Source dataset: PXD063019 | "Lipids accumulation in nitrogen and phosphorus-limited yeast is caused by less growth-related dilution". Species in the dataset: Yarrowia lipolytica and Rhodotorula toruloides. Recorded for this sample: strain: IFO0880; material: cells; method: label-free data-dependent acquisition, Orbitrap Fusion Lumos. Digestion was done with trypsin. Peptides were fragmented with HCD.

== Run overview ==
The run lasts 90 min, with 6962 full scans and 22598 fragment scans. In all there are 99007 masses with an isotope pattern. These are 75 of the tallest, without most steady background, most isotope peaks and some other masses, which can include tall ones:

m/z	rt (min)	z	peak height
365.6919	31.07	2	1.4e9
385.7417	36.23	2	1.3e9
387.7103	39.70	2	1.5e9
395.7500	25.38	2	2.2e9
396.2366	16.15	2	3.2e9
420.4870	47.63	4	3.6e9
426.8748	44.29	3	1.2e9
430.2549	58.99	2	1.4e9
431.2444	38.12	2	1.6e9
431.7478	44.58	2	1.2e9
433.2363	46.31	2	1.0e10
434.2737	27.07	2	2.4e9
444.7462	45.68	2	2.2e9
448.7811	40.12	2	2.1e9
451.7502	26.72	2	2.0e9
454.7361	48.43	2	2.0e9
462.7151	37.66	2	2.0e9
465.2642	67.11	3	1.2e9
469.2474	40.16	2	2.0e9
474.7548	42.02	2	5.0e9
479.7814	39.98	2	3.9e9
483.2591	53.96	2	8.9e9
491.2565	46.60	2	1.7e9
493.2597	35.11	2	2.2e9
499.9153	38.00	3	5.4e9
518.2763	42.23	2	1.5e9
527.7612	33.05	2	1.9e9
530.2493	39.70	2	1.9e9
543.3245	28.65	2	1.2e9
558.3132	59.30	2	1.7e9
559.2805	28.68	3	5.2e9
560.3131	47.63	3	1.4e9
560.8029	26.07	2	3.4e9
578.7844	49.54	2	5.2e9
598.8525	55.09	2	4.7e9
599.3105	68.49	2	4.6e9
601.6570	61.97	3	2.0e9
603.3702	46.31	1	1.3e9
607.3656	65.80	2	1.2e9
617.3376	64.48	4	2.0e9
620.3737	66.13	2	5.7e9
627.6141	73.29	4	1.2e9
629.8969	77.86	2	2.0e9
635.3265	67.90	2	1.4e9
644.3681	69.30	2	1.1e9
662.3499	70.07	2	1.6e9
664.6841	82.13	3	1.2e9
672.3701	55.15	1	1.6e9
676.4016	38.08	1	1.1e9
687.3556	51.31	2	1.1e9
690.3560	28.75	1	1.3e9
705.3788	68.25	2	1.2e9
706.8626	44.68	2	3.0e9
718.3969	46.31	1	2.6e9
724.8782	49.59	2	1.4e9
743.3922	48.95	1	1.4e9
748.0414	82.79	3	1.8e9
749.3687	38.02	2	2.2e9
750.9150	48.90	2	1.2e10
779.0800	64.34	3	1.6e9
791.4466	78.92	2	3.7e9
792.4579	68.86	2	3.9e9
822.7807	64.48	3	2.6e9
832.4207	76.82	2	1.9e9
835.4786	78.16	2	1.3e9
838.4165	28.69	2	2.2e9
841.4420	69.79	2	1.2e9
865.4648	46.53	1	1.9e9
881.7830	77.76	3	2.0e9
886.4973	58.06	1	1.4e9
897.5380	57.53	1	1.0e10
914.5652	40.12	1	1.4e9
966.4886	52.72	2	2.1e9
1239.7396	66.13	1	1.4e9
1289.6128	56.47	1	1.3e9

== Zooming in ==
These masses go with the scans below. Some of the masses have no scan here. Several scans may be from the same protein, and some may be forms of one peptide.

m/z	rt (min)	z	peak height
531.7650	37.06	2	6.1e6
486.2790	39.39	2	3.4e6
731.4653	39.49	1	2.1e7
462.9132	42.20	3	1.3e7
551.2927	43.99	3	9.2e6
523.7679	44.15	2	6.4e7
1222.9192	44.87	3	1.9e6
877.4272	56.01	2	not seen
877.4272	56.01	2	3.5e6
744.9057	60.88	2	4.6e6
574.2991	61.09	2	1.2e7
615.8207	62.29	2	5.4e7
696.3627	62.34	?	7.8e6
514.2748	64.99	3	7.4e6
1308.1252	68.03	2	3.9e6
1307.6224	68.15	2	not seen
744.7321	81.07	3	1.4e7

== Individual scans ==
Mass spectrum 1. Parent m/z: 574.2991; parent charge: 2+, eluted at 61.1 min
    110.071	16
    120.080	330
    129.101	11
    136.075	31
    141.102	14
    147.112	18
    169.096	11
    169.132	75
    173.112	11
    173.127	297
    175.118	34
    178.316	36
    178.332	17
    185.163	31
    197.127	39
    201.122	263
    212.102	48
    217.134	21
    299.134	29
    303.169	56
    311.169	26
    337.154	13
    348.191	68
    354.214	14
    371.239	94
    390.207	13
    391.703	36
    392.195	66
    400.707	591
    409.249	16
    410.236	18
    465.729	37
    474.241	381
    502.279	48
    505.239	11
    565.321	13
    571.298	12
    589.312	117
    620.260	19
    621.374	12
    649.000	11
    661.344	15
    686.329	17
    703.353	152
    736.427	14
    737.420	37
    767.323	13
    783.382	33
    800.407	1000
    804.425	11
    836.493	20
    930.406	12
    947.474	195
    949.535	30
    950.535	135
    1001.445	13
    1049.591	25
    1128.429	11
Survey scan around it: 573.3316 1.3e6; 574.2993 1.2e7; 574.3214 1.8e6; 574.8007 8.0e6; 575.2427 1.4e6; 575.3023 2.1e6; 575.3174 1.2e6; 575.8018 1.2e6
Peptide: SLFPNSMPVR (firm)
Source protein: Histone deacetylation protein Rxt3-domain containing protein (AAT19DRAFT_16766, A0A2T0A499)
What each peak is: 120.080 -> imm. F, 169.132 -> int(PV-28), 173.127 -> a2, 175.118 -> y1, 197.127 -> int(PV), 201.122 -> b2, 212.102 -> int(PN), 299.134 -> int(PNS), 348.191 -> b3, 354.214 -> y3-17, 371.239 -> y3, 391.703 -> y7-18^2+, 392.195 -> y7-17^2+, 400.707 -> y7^2+, 465.729 -> y8-17^2+, 474.241 -> y8^2+, 502.279 -> y4, 571.298 -> y5-18, 589.312 -> y5, 686.329 -> y6-17, 703.353 -> y6, 783.382 -> y7-17, 800.407 -> y7, 947.474 -> y8

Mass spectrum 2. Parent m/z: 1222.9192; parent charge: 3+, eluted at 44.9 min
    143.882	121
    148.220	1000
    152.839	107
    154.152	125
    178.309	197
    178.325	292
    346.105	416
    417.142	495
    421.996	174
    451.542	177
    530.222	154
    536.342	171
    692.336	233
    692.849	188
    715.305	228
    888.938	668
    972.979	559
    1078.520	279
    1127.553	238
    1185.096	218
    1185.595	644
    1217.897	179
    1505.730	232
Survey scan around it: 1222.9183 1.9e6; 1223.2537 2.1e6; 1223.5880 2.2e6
Peptide: [Acetyl]-MDGALQGAQQQQPAQQPAPPAQPAHPAPASNADAHK (good)
Source protein: Histone deacetylation protein Rxt3-domain containing protein (AAT19DRAFT_16766, A0A2T0A499)
What each peak is: 346.105 -> b3, 417.142 -> b4, 530.222 -> b5, 692.336 -> y14^2+, 715.305 -> b7, 888.938 -> y18^2+, 972.979 -> y20^2+, 1078.520 -> y11, 1127.553 -> y23-18^2+, 1185.096 -> y24^2+

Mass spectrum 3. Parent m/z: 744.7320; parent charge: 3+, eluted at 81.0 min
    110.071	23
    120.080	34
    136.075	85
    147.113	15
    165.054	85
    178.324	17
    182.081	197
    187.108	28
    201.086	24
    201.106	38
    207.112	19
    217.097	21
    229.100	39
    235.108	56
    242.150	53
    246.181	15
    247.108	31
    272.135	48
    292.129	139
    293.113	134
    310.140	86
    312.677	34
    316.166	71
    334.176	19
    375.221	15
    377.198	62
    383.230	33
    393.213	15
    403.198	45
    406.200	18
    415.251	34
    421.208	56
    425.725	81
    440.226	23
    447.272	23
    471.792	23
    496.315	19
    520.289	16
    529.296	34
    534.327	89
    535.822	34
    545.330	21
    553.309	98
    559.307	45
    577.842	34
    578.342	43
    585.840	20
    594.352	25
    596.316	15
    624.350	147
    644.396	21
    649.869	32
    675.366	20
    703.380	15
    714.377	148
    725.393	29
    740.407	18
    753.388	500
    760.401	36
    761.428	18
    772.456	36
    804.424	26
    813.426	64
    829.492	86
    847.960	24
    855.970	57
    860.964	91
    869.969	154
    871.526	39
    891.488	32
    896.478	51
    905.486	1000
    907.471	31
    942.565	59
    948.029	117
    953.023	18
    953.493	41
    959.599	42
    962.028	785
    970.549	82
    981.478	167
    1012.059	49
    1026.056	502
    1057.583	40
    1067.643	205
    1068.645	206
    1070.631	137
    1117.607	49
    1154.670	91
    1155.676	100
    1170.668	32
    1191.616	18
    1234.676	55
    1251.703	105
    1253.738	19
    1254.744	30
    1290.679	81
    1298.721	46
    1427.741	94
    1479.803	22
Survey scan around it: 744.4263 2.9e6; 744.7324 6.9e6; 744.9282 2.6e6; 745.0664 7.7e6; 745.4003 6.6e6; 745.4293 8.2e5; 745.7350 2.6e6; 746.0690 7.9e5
Peptide: RDPALAEPMPLVHPTLALQY (firm)
Source protein: BY PROTMAP: gi|472587995|gb|EMS25491.1| mitochondrial ribosomal small-subunit protein Mrp51 [Rhodosporidium toruloides NP11] gi|647401502|emb|CDR47792.1| RHTO0S15e01926g1_1 [Rhodosporidium toruloides] (FGENESH: predicted gene_7.453, A0A0K3CHU2)
What each peak is: 110.071 -> imm. H, 136.075 -> imm. Y, 182.081 -> y1, 201.086 -> int(AE), 201.106 -> int(PM-28), 229.100 -> int(PM), 242.150 -> int(LQ), 272.135 -> b2, 292.129 -> y2-18, 293.113 -> y2-17, 310.140 -> y2, 312.677 -> b6^2+, 377.198 -> b7^2+, 383.230 -> int(PTLA), 406.200 -> y3-17, 425.725 -> b8^2+, 440.226 -> b4, 447.272 -> int(PLVH), 496.315 -> int(PTLAL), 553.309 -> b5, 596.316 -> b11^2+, 624.350 -> b6, 675.366 -> int(PMPLVH), 714.377 -> b13^2+, 725.393 -> a7, 740.407 -> y13^2+, 753.388 -> b7, 804.424 -> b15-18^2+, 813.426 -> b15^2+, 860.964 -> b16-18^2+, 869.969 -> b16^2+, 896.478 -> b17-18^2+, 905.486 -> b17^2+, 953.023 -> b18-18^2+, 953.493 -> a9, 962.028 -> b18^2+, 981.478 -> b9, 1026.056 -> b19^2+, 1191.616 -> b11, 1234.676 -> y11-17, 1251.703 -> y11, 1290.679 -> b12, 1427.741 -> b13, 1479.803 -> y13

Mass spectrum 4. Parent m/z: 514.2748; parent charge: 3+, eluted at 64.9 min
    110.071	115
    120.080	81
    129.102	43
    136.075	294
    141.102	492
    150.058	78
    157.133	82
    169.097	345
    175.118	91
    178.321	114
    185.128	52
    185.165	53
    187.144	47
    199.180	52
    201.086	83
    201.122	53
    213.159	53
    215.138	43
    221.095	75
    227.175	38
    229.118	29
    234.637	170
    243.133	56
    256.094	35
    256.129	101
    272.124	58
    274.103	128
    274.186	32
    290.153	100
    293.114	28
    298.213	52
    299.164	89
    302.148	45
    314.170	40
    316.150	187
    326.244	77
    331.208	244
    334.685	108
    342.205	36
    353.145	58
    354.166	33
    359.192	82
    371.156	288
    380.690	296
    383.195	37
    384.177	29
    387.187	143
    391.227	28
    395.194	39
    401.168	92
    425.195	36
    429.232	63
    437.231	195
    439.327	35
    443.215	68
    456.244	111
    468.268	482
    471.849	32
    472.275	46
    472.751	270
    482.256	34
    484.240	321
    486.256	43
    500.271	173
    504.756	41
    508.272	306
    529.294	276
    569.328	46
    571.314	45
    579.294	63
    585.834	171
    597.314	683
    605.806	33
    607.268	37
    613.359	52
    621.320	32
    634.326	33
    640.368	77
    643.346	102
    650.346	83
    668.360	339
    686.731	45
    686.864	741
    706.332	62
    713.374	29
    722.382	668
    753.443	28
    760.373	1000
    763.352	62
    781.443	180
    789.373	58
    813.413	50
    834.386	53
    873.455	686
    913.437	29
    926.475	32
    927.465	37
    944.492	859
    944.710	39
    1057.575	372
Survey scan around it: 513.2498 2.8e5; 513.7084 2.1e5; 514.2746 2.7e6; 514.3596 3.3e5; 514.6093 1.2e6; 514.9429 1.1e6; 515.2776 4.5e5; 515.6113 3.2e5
Peptide: PASDILALYEHGVR (firm)
Source protein: Pyridoxal phosphate homeostasis protein (AAT19DRAFT_12408, A0A2T0AG73)
What each peak is: 110.071 -> imm. H, 136.075 -> imm. Y, 141.102 -> a2, 157.133 -> int(LA-28), 169.097 -> b2, 175.118 -> y1, 185.128 -> int(LA), 199.180 -> int(IL-28), 201.122 -> int(DI-28), 227.175 -> int(IL), 229.118 -> int(DI), 234.637 -> y4^2+, 256.094 -> int(ASD-18), 256.129 -> b3, 274.103 -> int(ASD), 274.186 -> y2, 290.153 -> y5-18^2+, 293.114 -> int(YE), 298.213 -> int(ILA), 316.150 -> int(SDI), 331.208 -> y3, 353.145 -> b4-18, 371.156 -> b4, 380.690 -> y6^2+, 387.187 -> int(ASDI), 429.232 -> y11^3+, 437.231 -> y7^2+, 456.244 -> a5, 468.268 -> y4, 472.751 -> y8^2+, 484.240 -> b5, 508.272 -> precursor-18^3+, 529.294 -> y9^2+, 579.294 -> y5-18, 585.834 -> y10^2+, 605.806 -> b11^2+, 640.368 -> a7, 643.346 -> y11^2+, 650.346 -> b7-18, 668.360 -> b7, 686.864 -> y12^2+, 713.374 -> y13-18^2+, 722.382 -> y13^2+, 760.373 -> y6, 781.443 -> b8, 873.455 -> y7, 926.475 -> y8-18, 927.465 -> y8-17, 1057.575 -> y9

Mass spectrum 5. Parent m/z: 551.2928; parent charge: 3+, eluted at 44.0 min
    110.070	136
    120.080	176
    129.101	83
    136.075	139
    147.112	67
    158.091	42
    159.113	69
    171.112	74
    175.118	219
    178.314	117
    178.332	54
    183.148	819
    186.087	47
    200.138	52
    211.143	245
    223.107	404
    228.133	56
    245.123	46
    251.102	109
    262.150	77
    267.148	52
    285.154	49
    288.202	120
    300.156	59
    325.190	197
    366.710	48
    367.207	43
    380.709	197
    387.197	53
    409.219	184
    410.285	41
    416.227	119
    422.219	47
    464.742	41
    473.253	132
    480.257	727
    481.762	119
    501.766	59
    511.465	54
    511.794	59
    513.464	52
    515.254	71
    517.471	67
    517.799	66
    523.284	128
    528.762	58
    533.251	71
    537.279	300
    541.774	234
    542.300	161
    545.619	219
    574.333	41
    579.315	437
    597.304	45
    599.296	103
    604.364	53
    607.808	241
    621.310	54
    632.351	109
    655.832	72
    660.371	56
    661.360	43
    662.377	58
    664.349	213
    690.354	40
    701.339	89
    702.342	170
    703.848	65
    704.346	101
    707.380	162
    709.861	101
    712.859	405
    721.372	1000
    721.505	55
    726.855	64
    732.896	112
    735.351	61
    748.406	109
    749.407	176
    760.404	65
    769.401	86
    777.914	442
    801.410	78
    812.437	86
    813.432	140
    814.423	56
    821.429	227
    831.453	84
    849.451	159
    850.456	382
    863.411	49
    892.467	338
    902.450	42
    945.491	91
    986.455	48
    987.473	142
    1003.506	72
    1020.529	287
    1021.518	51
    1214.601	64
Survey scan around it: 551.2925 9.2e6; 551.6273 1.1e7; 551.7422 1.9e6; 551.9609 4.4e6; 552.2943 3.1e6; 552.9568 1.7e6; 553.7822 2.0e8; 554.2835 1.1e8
Peptide: PINLGHQANQVAFSR (firm)
Source protein: Calcineurin-like phosphoesterase domain-containing protein (FGENESH: predicted gene_9.321, A0A0K3CHB6)
What each peak is: 110.070 -> imm. H, 120.080 -> imm. F, 158.091 -> y1-17, 171.112 -> int(LG), 175.118 -> y1, 183.148 -> a2, 186.087 -> int(AN), 200.138 -> int(IN-28), 211.143 -> b2, 228.133 -> int(IN), 245.123 -> y2-17, 262.150 -> y2, 285.154 -> int(NLG), 325.190 -> b3, 380.709 -> b7^2+, 409.219 -> y3, 416.227 -> b8^2+, 464.742 -> b9-17^2+, 473.253 -> b9^2+, 480.257 -> y4, 501.766 -> y9-18^2+, 528.762 -> b10-17^2+, 537.279 -> b10^2+, 545.619 -> precursor-17^3+, 579.315 -> y5, 599.296 -> y11-17^2+, 607.808 -> y11^2+, 632.351 -> b6, 655.832 -> y12-17^2+, 664.349 -> y12^2+, 690.354 -> y6-17, 707.380 -> y6, 712.859 -> y13-17^2+, 721.372 -> y13^2+, 760.404 -> b7, 769.401 -> y14-17^2+, 777.914 -> y14^2+, 813.432 -> b8-18, 814.423 -> b8-17, 821.429 -> y7, 831.453 -> b8, 892.467 -> y8, 945.491 -> b9, 1003.506 -> y9-17, 1020.529 -> y9, 1214.601 -> y11

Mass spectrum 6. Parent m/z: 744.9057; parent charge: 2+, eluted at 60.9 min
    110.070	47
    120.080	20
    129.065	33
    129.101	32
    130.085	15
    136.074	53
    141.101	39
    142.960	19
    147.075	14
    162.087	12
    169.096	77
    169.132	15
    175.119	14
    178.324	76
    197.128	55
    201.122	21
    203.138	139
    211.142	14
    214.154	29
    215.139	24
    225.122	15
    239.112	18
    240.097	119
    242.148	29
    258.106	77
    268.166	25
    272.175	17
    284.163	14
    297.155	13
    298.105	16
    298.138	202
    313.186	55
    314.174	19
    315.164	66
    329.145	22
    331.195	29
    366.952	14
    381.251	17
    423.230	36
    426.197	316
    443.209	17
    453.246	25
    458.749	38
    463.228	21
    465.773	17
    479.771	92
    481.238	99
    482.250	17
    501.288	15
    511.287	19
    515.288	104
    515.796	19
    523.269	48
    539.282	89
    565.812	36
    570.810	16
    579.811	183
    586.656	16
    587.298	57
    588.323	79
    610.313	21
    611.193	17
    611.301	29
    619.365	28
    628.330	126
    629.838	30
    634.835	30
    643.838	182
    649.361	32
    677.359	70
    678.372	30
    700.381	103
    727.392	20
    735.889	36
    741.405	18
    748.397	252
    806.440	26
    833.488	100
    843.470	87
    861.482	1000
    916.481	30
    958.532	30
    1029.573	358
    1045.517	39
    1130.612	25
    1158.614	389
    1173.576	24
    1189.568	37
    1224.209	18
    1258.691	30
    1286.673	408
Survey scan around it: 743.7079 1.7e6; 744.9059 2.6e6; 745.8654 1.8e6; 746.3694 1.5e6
Peptide: IETHPVALPAEQLA (firm)
Source protein: BY PROTMAP: gi|472587995|gb|EMS25491.1| mitochondrial ribosomal small-subunit protein Mrp51 [Rhodosporidium toruloides NP11] gi|647401502|emb|CDR47792.1| RHTO0S15e01926g1_1 [Rhodosporidium toruloides] (FGENESH: predicted gene_7.453, A0A0K3CHU2)
What each peak is: 110.070 -> imm. H, 141.101 -> int(PA-28), 169.096 -> int(PA), 169.132 -> int(PV-28), 197.128 -> int(PV), 203.138 -> y2, 211.142 -> int(LP), 214.154 -> int(QL-28), 215.139 -> a2, 225.122 -> b2-18, 239.112 -> int(TH), 240.097 -> int(EQ-18), 242.148 -> int(QL), 258.106 -> int(EQ), 268.166 -> int(PVA), 298.138 -> int(PAE), 313.186 -> y3-18, 314.174 -> y3-17, 329.145 -> int(AEQ), 331.195 -> y3, 381.251 -> int(PVAL), 426.197 -> int(PAEQ), 443.209 -> y4-17, 453.246 -> a4, 463.228 -> b4-18, 479.771 -> b9^2+, 481.238 -> b4, 515.288 -> b10^2+, 539.282 -> int(PAEQL), 570.810 -> b11-18^2+, 579.811 -> b11^2+, 610.313 -> y6-18, 611.301 -> y6-17, 628.330 -> y6, 634.835 -> b12-18^2+, 643.838 -> b12^2+, 649.361 -> a6, 677.359 -> b6, 700.381 -> b13^2+, 741.405 -> y7, 748.397 -> b7, 833.488 -> a8, 843.470 -> b8-18, 861.482 -> b8, 958.532 -> b9, 1029.573 -> b10, 1130.612 -> a11, 1158.614 -> b11, 1286.673 -> b12

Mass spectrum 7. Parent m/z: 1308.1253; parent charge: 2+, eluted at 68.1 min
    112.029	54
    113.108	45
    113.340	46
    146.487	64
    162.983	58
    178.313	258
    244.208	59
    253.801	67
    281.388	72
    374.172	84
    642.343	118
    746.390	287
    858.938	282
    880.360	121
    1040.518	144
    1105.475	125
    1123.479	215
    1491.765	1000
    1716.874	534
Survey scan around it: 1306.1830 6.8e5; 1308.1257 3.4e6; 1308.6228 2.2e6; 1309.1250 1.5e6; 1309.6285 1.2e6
Peptide: EMLMYTEPGAPPVASPAETPVDSPK via the M+1 peak (tentative)
Source protein: BY PROTMAP: gi|342319566|gb|EGU11513.1| Proteophosphoglycan ppg4 [Rhodotorula glutinis ATCC 204091] (FGENESH: predicted gene_6.22, A0A0K3CBW3), if the peptide is right
What each peak is: 374.172 -> b3, 642.343 -> y6, 746.390 -> y15^2+, 858.938 -> y18^2+, 880.360 -> b7-18, 1040.518 -> y10, 1105.475 -> b10-18, 1123.479 -> b10, 1491.765 -> y15, 1716.874 -> y18

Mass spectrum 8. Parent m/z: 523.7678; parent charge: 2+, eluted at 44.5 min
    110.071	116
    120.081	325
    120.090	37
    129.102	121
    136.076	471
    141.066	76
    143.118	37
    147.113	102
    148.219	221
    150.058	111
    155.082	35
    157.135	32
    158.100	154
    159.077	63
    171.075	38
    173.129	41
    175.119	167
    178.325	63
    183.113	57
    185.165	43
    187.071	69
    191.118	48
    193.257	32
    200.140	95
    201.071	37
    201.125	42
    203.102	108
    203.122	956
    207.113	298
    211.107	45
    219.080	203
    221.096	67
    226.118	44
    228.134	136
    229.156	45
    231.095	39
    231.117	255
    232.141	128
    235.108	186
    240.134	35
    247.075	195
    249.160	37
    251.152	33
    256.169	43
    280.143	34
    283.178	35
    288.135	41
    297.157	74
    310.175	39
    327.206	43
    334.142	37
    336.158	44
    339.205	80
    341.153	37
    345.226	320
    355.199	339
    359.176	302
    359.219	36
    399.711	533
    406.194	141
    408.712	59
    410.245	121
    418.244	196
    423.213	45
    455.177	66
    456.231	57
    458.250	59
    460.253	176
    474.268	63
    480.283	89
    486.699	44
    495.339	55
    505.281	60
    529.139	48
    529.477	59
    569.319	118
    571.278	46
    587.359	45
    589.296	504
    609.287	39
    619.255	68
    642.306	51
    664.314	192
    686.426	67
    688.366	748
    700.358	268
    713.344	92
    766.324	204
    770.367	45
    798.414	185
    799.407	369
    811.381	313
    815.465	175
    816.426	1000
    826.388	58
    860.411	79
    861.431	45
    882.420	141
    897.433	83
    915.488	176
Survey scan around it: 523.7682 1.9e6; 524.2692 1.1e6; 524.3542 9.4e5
Peptide: MVQVEDLGR (firm)
Source protein: Metalloenzyme, LuxS/M16 peptidase-like protein (FGENESH: predicted gene_8.116, A0A0K3CIU1)
What each peak is: 175.119 -> y1, 200.140 -> int(VQ-28), 203.122 -> a2, 228.134 -> int(VQ), 231.117 -> b2, 232.141 -> y2, 327.206 -> int(VQV), 345.226 -> y3, 359.176 -> b3, 399.711 -> y7-18^2+, 408.712 -> y7^2+, 458.250 -> b4, 460.253 -> y4, 571.278 -> y5-18, 589.296 -> y5, 688.366 -> y6, 798.414 -> y7-18, 799.407 -> y7-17, 816.426 -> y7, 915.488 -> y8

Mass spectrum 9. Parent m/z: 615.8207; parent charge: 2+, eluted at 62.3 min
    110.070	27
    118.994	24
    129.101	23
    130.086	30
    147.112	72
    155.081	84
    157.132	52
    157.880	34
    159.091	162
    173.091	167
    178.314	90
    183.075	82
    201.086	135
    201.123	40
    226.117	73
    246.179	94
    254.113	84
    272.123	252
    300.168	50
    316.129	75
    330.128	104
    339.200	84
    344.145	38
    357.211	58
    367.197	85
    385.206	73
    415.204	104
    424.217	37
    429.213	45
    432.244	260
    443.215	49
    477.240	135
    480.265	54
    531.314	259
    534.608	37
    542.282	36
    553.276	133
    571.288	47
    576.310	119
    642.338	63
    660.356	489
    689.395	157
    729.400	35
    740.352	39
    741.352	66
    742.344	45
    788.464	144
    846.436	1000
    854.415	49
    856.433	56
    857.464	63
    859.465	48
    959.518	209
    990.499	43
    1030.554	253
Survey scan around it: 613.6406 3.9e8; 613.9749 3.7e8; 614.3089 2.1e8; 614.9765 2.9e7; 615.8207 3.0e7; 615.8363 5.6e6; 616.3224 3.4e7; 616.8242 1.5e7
Peptide: EAALWEVGEVK (firm)
Source protein: Metalloenzyme, LuxS/M16 peptidase-like protein (FGENESH: predicted gene_8.116, A0A0K3CIU1)
What each peak is: 129.101 -> y1-18, 130.086 -> y1-17, 147.112 -> y1, 159.091 -> imm. W, 173.091 -> a2, 183.075 -> b2-18, 201.086 -> b2, 246.179 -> y2, 254.113 -> b3-18, 272.123 -> b3, 300.168 -> int(LW), 316.129 -> int(WE), 357.211 -> y3-18, 367.197 -> b4-18, 385.206 -> b4, 415.204 -> y7-17^2+, 429.213 -> int(LWE), 432.244 -> y4, 480.265 -> y8^2+, 531.314 -> y5, 553.276 -> b5-18, 571.288 -> b5, 642.338 -> y6-18, 660.356 -> y6, 846.436 -> y7, 959.518 -> y8, 1030.554 -> y9

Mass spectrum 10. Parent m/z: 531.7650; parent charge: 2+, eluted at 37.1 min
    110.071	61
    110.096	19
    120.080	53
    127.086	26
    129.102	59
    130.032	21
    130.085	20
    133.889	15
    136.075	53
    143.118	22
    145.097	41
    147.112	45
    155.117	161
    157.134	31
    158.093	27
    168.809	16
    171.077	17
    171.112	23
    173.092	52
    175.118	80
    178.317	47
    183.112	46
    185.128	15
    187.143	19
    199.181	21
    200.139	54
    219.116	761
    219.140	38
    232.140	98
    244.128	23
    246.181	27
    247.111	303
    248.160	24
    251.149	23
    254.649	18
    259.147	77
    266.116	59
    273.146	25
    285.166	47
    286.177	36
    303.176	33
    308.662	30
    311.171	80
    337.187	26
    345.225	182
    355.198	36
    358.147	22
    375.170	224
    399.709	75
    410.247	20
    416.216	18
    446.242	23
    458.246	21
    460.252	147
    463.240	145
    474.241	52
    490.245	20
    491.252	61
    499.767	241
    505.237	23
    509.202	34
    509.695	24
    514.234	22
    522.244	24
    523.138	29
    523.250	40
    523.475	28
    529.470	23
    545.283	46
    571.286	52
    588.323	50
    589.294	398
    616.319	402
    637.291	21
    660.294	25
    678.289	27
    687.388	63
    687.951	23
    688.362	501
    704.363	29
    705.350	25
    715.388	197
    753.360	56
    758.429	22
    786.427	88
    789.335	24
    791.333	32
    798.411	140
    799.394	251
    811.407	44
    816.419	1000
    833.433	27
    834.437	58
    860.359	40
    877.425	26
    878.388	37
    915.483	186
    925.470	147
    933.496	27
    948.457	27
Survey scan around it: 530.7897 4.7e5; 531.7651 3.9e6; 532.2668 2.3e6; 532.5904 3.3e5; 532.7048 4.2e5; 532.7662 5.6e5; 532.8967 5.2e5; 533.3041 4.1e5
Against scan 8, this peptide measures about 15.99 Da heavier. Shared peaks include scan 8's y1, y2, y3, y4, y5, y6, y7 and y8. Shifted by that mass: scan 8's b2 to 247.111, b3 to 375.170, b4 to 474.241.
Peptide: M[Oxidation]VQVEDLGR (firm)
Source protein: Metalloenzyme, LuxS/M16 peptidase-like protein (FGENESH: predicted gene_8.116, A0A0K3CIU1)
What each peak is: 143.118 -> int(LG-28), 158.093 -> y1-17, 171.112 -> int(LG), 175.118 -> y1, 183.112 -> b2-64, 219.116 -> a2, 232.140 -> y2, 247.111 -> b2, 311.171 -> b3-64, 345.225 -> y3, 358.147 -> b3-17, 375.170 -> b3, 399.709 -> y7-18^2+, 446.242 -> a4, 458.246 -> y8^2+, 460.252 -> y4, 474.241 -> b4, 499.767 -> precursor-64^2+, 523.250 -> precursor-17^2+, 571.286 -> y5-18, 589.294 -> y5, 688.362 -> y6, 798.411 -> y7-18, 799.394 -> y7-17, 816.419 -> y7, 915.483 -> y8

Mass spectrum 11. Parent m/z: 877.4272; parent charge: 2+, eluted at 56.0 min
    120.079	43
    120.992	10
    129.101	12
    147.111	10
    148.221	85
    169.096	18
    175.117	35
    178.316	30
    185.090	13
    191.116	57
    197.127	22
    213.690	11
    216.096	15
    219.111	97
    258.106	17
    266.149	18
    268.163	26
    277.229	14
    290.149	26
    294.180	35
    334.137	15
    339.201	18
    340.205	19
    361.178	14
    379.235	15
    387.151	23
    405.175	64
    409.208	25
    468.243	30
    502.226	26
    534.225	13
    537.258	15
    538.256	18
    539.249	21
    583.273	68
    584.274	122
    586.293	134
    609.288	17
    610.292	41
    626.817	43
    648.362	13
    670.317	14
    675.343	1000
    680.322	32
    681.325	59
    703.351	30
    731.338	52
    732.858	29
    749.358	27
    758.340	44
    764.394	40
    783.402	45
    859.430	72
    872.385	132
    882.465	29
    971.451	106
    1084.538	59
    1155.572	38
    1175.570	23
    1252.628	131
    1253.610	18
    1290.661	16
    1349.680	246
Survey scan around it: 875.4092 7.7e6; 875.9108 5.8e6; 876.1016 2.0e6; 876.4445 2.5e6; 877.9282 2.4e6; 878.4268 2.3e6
Peptide: FAADPPALVNGDGPAADR (firm)
Source protein: Histone deacetylation protein Rxt3-domain containing protein (AAT19DRAFT_16766, A0A2T0A499)
What each peak is: 120.079 -> imm. F, 169.096 -> int(PA), 175.117 -> y1, 191.116 -> a2, 219.111 -> b2, 258.106 -> int(AAD), 266.149 -> int(PPA), 290.149 -> b3, 361.178 -> y3, 379.235 -> int(PPAL), 405.175 -> b4, 502.226 -> b5, 586.293 -> y6, 626.817 -> y13^2+, 670.317 -> b7, 675.343 -> y14^2+, 732.858 -> y15^2+, 758.340 -> y8, 783.402 -> b8, 872.385 -> y9, 882.465 -> b9, 971.451 -> y10, 1084.538 -> y11, 1155.572 -> y12, 1252.628 -> y13, 1349.680 -> y14

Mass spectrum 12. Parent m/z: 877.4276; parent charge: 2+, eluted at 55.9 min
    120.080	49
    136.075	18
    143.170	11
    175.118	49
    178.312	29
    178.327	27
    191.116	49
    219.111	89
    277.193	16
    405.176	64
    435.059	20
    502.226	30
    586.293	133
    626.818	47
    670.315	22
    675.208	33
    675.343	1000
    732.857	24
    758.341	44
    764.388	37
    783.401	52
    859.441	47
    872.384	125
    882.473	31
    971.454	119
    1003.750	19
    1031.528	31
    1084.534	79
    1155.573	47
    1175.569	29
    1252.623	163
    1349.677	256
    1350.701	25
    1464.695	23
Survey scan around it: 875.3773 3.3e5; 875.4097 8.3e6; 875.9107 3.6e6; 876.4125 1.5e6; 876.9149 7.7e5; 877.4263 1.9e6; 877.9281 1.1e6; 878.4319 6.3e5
The same precursor as scan 11 and at about the same time. Recurring here: that scan's y10, y11, y12, y13, y13^2+, y14, y14^2+ and y15^2+.
Peptide: FAADPPALVNGDGPAADR (firm)
Source protein: Histone deacetylation protein Rxt3-domain containing protein (AAT19DRAFT_16766, A0A2T0A499)
What each peak is: 120.080 -> imm. F, 175.118 -> y1, 191.116 -> a2, 219.111 -> b2, 405.176 -> b4, 502.226 -> b5, 586.293 -> y6, 626.818 -> y13^2+, 670.315 -> b7, 675.343 -> y14^2+, 732.857 -> y15^2+, 758.341 -> y8, 783.401 -> b8, 872.384 -> y9, 882.473 -> b9, 971.454 -> y10, 1084.534 -> y11, 1155.573 -> y12, 1252.623 -> y13, 1349.677 -> y14, 1464.695 -> b16

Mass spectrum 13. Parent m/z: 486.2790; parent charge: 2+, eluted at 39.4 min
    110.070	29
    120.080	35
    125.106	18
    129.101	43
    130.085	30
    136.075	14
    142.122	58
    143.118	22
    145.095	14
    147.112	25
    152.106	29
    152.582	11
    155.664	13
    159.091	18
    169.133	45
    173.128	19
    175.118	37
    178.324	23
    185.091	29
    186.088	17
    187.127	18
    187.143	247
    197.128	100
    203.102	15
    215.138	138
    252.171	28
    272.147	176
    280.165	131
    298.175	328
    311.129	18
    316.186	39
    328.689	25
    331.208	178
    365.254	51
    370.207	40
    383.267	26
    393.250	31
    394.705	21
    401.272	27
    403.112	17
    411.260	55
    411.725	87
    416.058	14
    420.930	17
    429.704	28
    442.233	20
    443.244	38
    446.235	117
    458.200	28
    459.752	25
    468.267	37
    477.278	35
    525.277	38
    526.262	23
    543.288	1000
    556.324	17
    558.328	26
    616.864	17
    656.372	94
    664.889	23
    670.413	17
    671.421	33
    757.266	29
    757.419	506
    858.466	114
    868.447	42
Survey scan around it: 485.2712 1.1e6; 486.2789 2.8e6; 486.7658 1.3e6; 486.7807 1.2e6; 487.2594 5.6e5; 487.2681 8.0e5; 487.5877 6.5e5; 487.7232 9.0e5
Peptide: LTTLPN[Deamidated]GVR (firm)
Source protein: Metalloenzyme, LuxS/M16 peptidase-like protein (FGENESH: predicted gene_8.116, A0A0K3CIU1)
What each peak is: 175.118 -> y1, 185.091 -> int(TT-18), 187.143 -> a2, 197.128 -> b2-18, 203.102 -> int(TT), 215.138 -> b2, 272.147 -> y5^2+, 298.175 -> b3-18, 316.186 -> b3, 328.689 -> y6^2+, 331.208 -> y3, 370.207 -> y7-18^2+, 411.260 -> b4-18, 446.235 -> y4, 477.278 -> precursor-18^2+, 526.262 -> y5-17, 543.288 -> y5, 656.372 -> y6, 757.419 -> y7, 858.466 -> y8

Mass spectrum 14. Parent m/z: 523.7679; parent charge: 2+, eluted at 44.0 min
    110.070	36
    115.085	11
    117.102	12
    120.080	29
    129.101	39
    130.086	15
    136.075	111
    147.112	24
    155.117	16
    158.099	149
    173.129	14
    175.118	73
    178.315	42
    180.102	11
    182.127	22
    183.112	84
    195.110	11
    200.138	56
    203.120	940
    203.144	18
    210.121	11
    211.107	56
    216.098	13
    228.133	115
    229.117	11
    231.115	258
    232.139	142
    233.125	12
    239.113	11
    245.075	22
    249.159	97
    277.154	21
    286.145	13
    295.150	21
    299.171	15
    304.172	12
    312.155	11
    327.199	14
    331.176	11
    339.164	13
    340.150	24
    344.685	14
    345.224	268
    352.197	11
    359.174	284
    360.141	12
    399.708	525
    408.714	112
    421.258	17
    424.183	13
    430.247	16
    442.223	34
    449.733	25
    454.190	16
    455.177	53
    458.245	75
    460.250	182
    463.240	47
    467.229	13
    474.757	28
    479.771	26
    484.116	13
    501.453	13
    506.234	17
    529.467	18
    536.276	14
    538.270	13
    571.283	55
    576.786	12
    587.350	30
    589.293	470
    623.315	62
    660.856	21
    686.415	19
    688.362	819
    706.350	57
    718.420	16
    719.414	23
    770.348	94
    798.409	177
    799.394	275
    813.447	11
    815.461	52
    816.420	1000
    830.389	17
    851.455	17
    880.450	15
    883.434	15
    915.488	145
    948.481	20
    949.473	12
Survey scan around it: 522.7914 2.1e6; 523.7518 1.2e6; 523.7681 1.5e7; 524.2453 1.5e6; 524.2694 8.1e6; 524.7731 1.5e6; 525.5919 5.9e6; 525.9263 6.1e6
The same precursor as scan 8 and at about the same time. The peaks in common include that scan's y2, y3, y4, y5, y6, y7, y7^2+ and y8.
Peptide: MVQVEDLGR (firm)
Source protein: Metalloenzyme, LuxS/M16 peptidase-like protein (FGENESH: predicted gene_8.116, A0A0K3CIU1)
What each peak is: 175.118 -> y1, 200.138 -> int(VQ-28), 203.120 -> a2, 211.107 -> int(VE-18), 228.133 -> int(VQ), 229.117 -> int(VE), 231.115 -> b2, 232.139 -> y2, 245.075 -> int(ED), 286.145 -> y5-18^2+, 295.150 -> y5^2+, 327.199 -> int(VQV), 331.176 -> a3, 344.685 -> y6^2+, 345.224 -> y3, 359.174 -> b3, 399.708 -> y7-18^2+, 408.714 -> y7^2+, 430.247 -> a4, 449.733 -> y8-17^2+, 458.245 -> b4, 460.250 -> y4, 571.283 -> y5-18, 589.293 -> y5, 688.362 -> y6, 798.409 -> y7-18, 799.394 -> y7-17, 816.420 -> y7, 915.488 -> y8

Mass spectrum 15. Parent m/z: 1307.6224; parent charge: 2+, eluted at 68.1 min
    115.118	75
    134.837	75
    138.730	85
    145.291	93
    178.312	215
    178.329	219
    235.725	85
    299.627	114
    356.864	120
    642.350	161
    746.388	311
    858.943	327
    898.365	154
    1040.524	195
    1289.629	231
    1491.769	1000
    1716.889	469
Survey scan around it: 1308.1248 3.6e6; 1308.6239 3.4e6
Peptide: EMLMYTEPGAPPVASPAETPVDSPK (tentative)
Source protein: BY PROTMAP: gi|342319566|gb|EGU11513.1| Proteophosphoglycan ppg4 [Rhodotorula glutinis ATCC 204091] (FGENESH: predicted gene_6.22, A0A0K3CBW3), if the peptide is right
What each peak is: 642.350 -> y6, 746.388 -> y15^2+, 858.943 -> y18^2+, 898.365 -> b7, 1040.524 -> y10, 1491.769 -> y15, 1716.889 -> y18

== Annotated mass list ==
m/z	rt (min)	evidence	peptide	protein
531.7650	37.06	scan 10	M[Oxidation]VQVEDLGR	Metalloenzyme, LuxS/M16 peptidase-like protein (A0A0K3CIU1)
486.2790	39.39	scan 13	LTTLPN[Deamidated]GVR	Metalloenzyme, LuxS/M16 peptidase-like protein (A0A0K3CIU1)
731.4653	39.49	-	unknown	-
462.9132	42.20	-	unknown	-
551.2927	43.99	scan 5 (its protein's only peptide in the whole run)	PINLGHQANQVAFSR	Calcineurin-like phosphoesterase domain-containing protein (A0A0K3CHB6) (rests on one peptide)
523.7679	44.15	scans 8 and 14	MVQVEDLGR	Metalloenzyme, LuxS/M16 peptidase-like protein (A0A0K3CIU1)
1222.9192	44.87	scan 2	[Acetyl]-MDGALQGAQQQQPAQQPAPPAQPAHPAPASNADAHK	Histone deacetylation protein Rxt3-domain containing protein (A0A2T0A499)
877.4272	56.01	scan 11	FAADPPALVNGDGPAADR	Histone deacetylation protein Rxt3-domain containing protein (A0A2T0A499)
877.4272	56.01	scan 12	FAADPPALVNGDGPAADR	Histone deacetylation protein Rxt3-domain containing protein (A0A2T0A499)
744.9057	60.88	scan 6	IETHPVALPAEQLA	BY PROTMAP: gi|472587995|gb|EMS25491.1| mitochondrial ribosomal small-subunit protein Mrp51 [Rhodosporidium toruloides NP11] gi|647401502|emb|CDR47792.1| RHTO0S15e01926g1_1 [Rhodosporidium toruloides] (A0A0K3CHU2)
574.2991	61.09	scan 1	SLFPNSMPVR	Histone deacetylation protein Rxt3-domain containing protein (A0A2T0A499)
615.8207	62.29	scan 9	EAALWEVGEVK	Metalloenzyme, LuxS/M16 peptidase-like protein (A0A0K3CIU1)
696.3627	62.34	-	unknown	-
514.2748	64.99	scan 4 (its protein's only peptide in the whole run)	PASDILALYEHGVR	Pyridoxal phosphate homeostasis protein (A0A2T0AG73) (rests on one peptide)
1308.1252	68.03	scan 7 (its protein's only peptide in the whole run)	EMLMYTEPGAPPVASPAETPVDSPK via the M+1 peak (uncertain)	BY PROTMAP: gi|342319566|gb|EGU11513.1| Proteophosphoglycan ppg4 [Rhodotorula glutinis ATCC 204091] (A0A0K3CBW3), if the peptide is right (rests on one peptide)
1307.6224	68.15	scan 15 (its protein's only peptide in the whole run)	EMLMYTEPGAPPVASPAETPVDSPK (uncertain)	BY PROTMAP: gi|342319566|gb|EGU11513.1| Proteophosphoglycan ppg4 [Rhodotorula glutinis ATCC 204091] (A0A0K3CBW3), if the peptide is right (rests on one peptide)
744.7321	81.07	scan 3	RDPALAEPMPLVHPTLALQY	BY PROTMAP: gi|472587995|gb|EMS25491.1| mitochondrial ribosomal small-subunit protein Mrp51 [Rhodosporidium toruloides NP11] gi|647401502|emb|CDR47792.1| RHTO0S15e01926g1_1 [Rhodosporidium toruloides] (A0A0K3CHU2)

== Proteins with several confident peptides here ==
- Scans 1, 2, 11 and 12: 3 peptides of Histone deacetylation protein Rxt3-domain containing protein (AAT19DRAFT_16766, A0A2T0A499). These scans cover residues 1-36, 58-67 and 941-958 of its 1006 residues.
- Scans 3 and 6: 2 peptides of BY PROTMAP: gi|472587995|gb|EMS25491.1| mitochondrial ribosomal small-subunit protein Mrp51 [Rhodosporidium toruloides NP11] gi|647401502|emb|CDR47792.1| RHTO0S15e01926g1_1 [Rhodosporidium toruloides] (FGENESH: predicted gene_7.453, A0A0K3CHU2). These scans cover residues 298-317 and 445-458 of its 593 residues.
- Scans 8, 9, 10, 13 and 14: 3 peptides of Metalloenzyme, LuxS/M16 peptidase-like protein (FGENESH: predicted gene_8.116, A0A0K3CIU1). These scans cover residues 40-48, 156-166 and 457-465 of its 543 residues.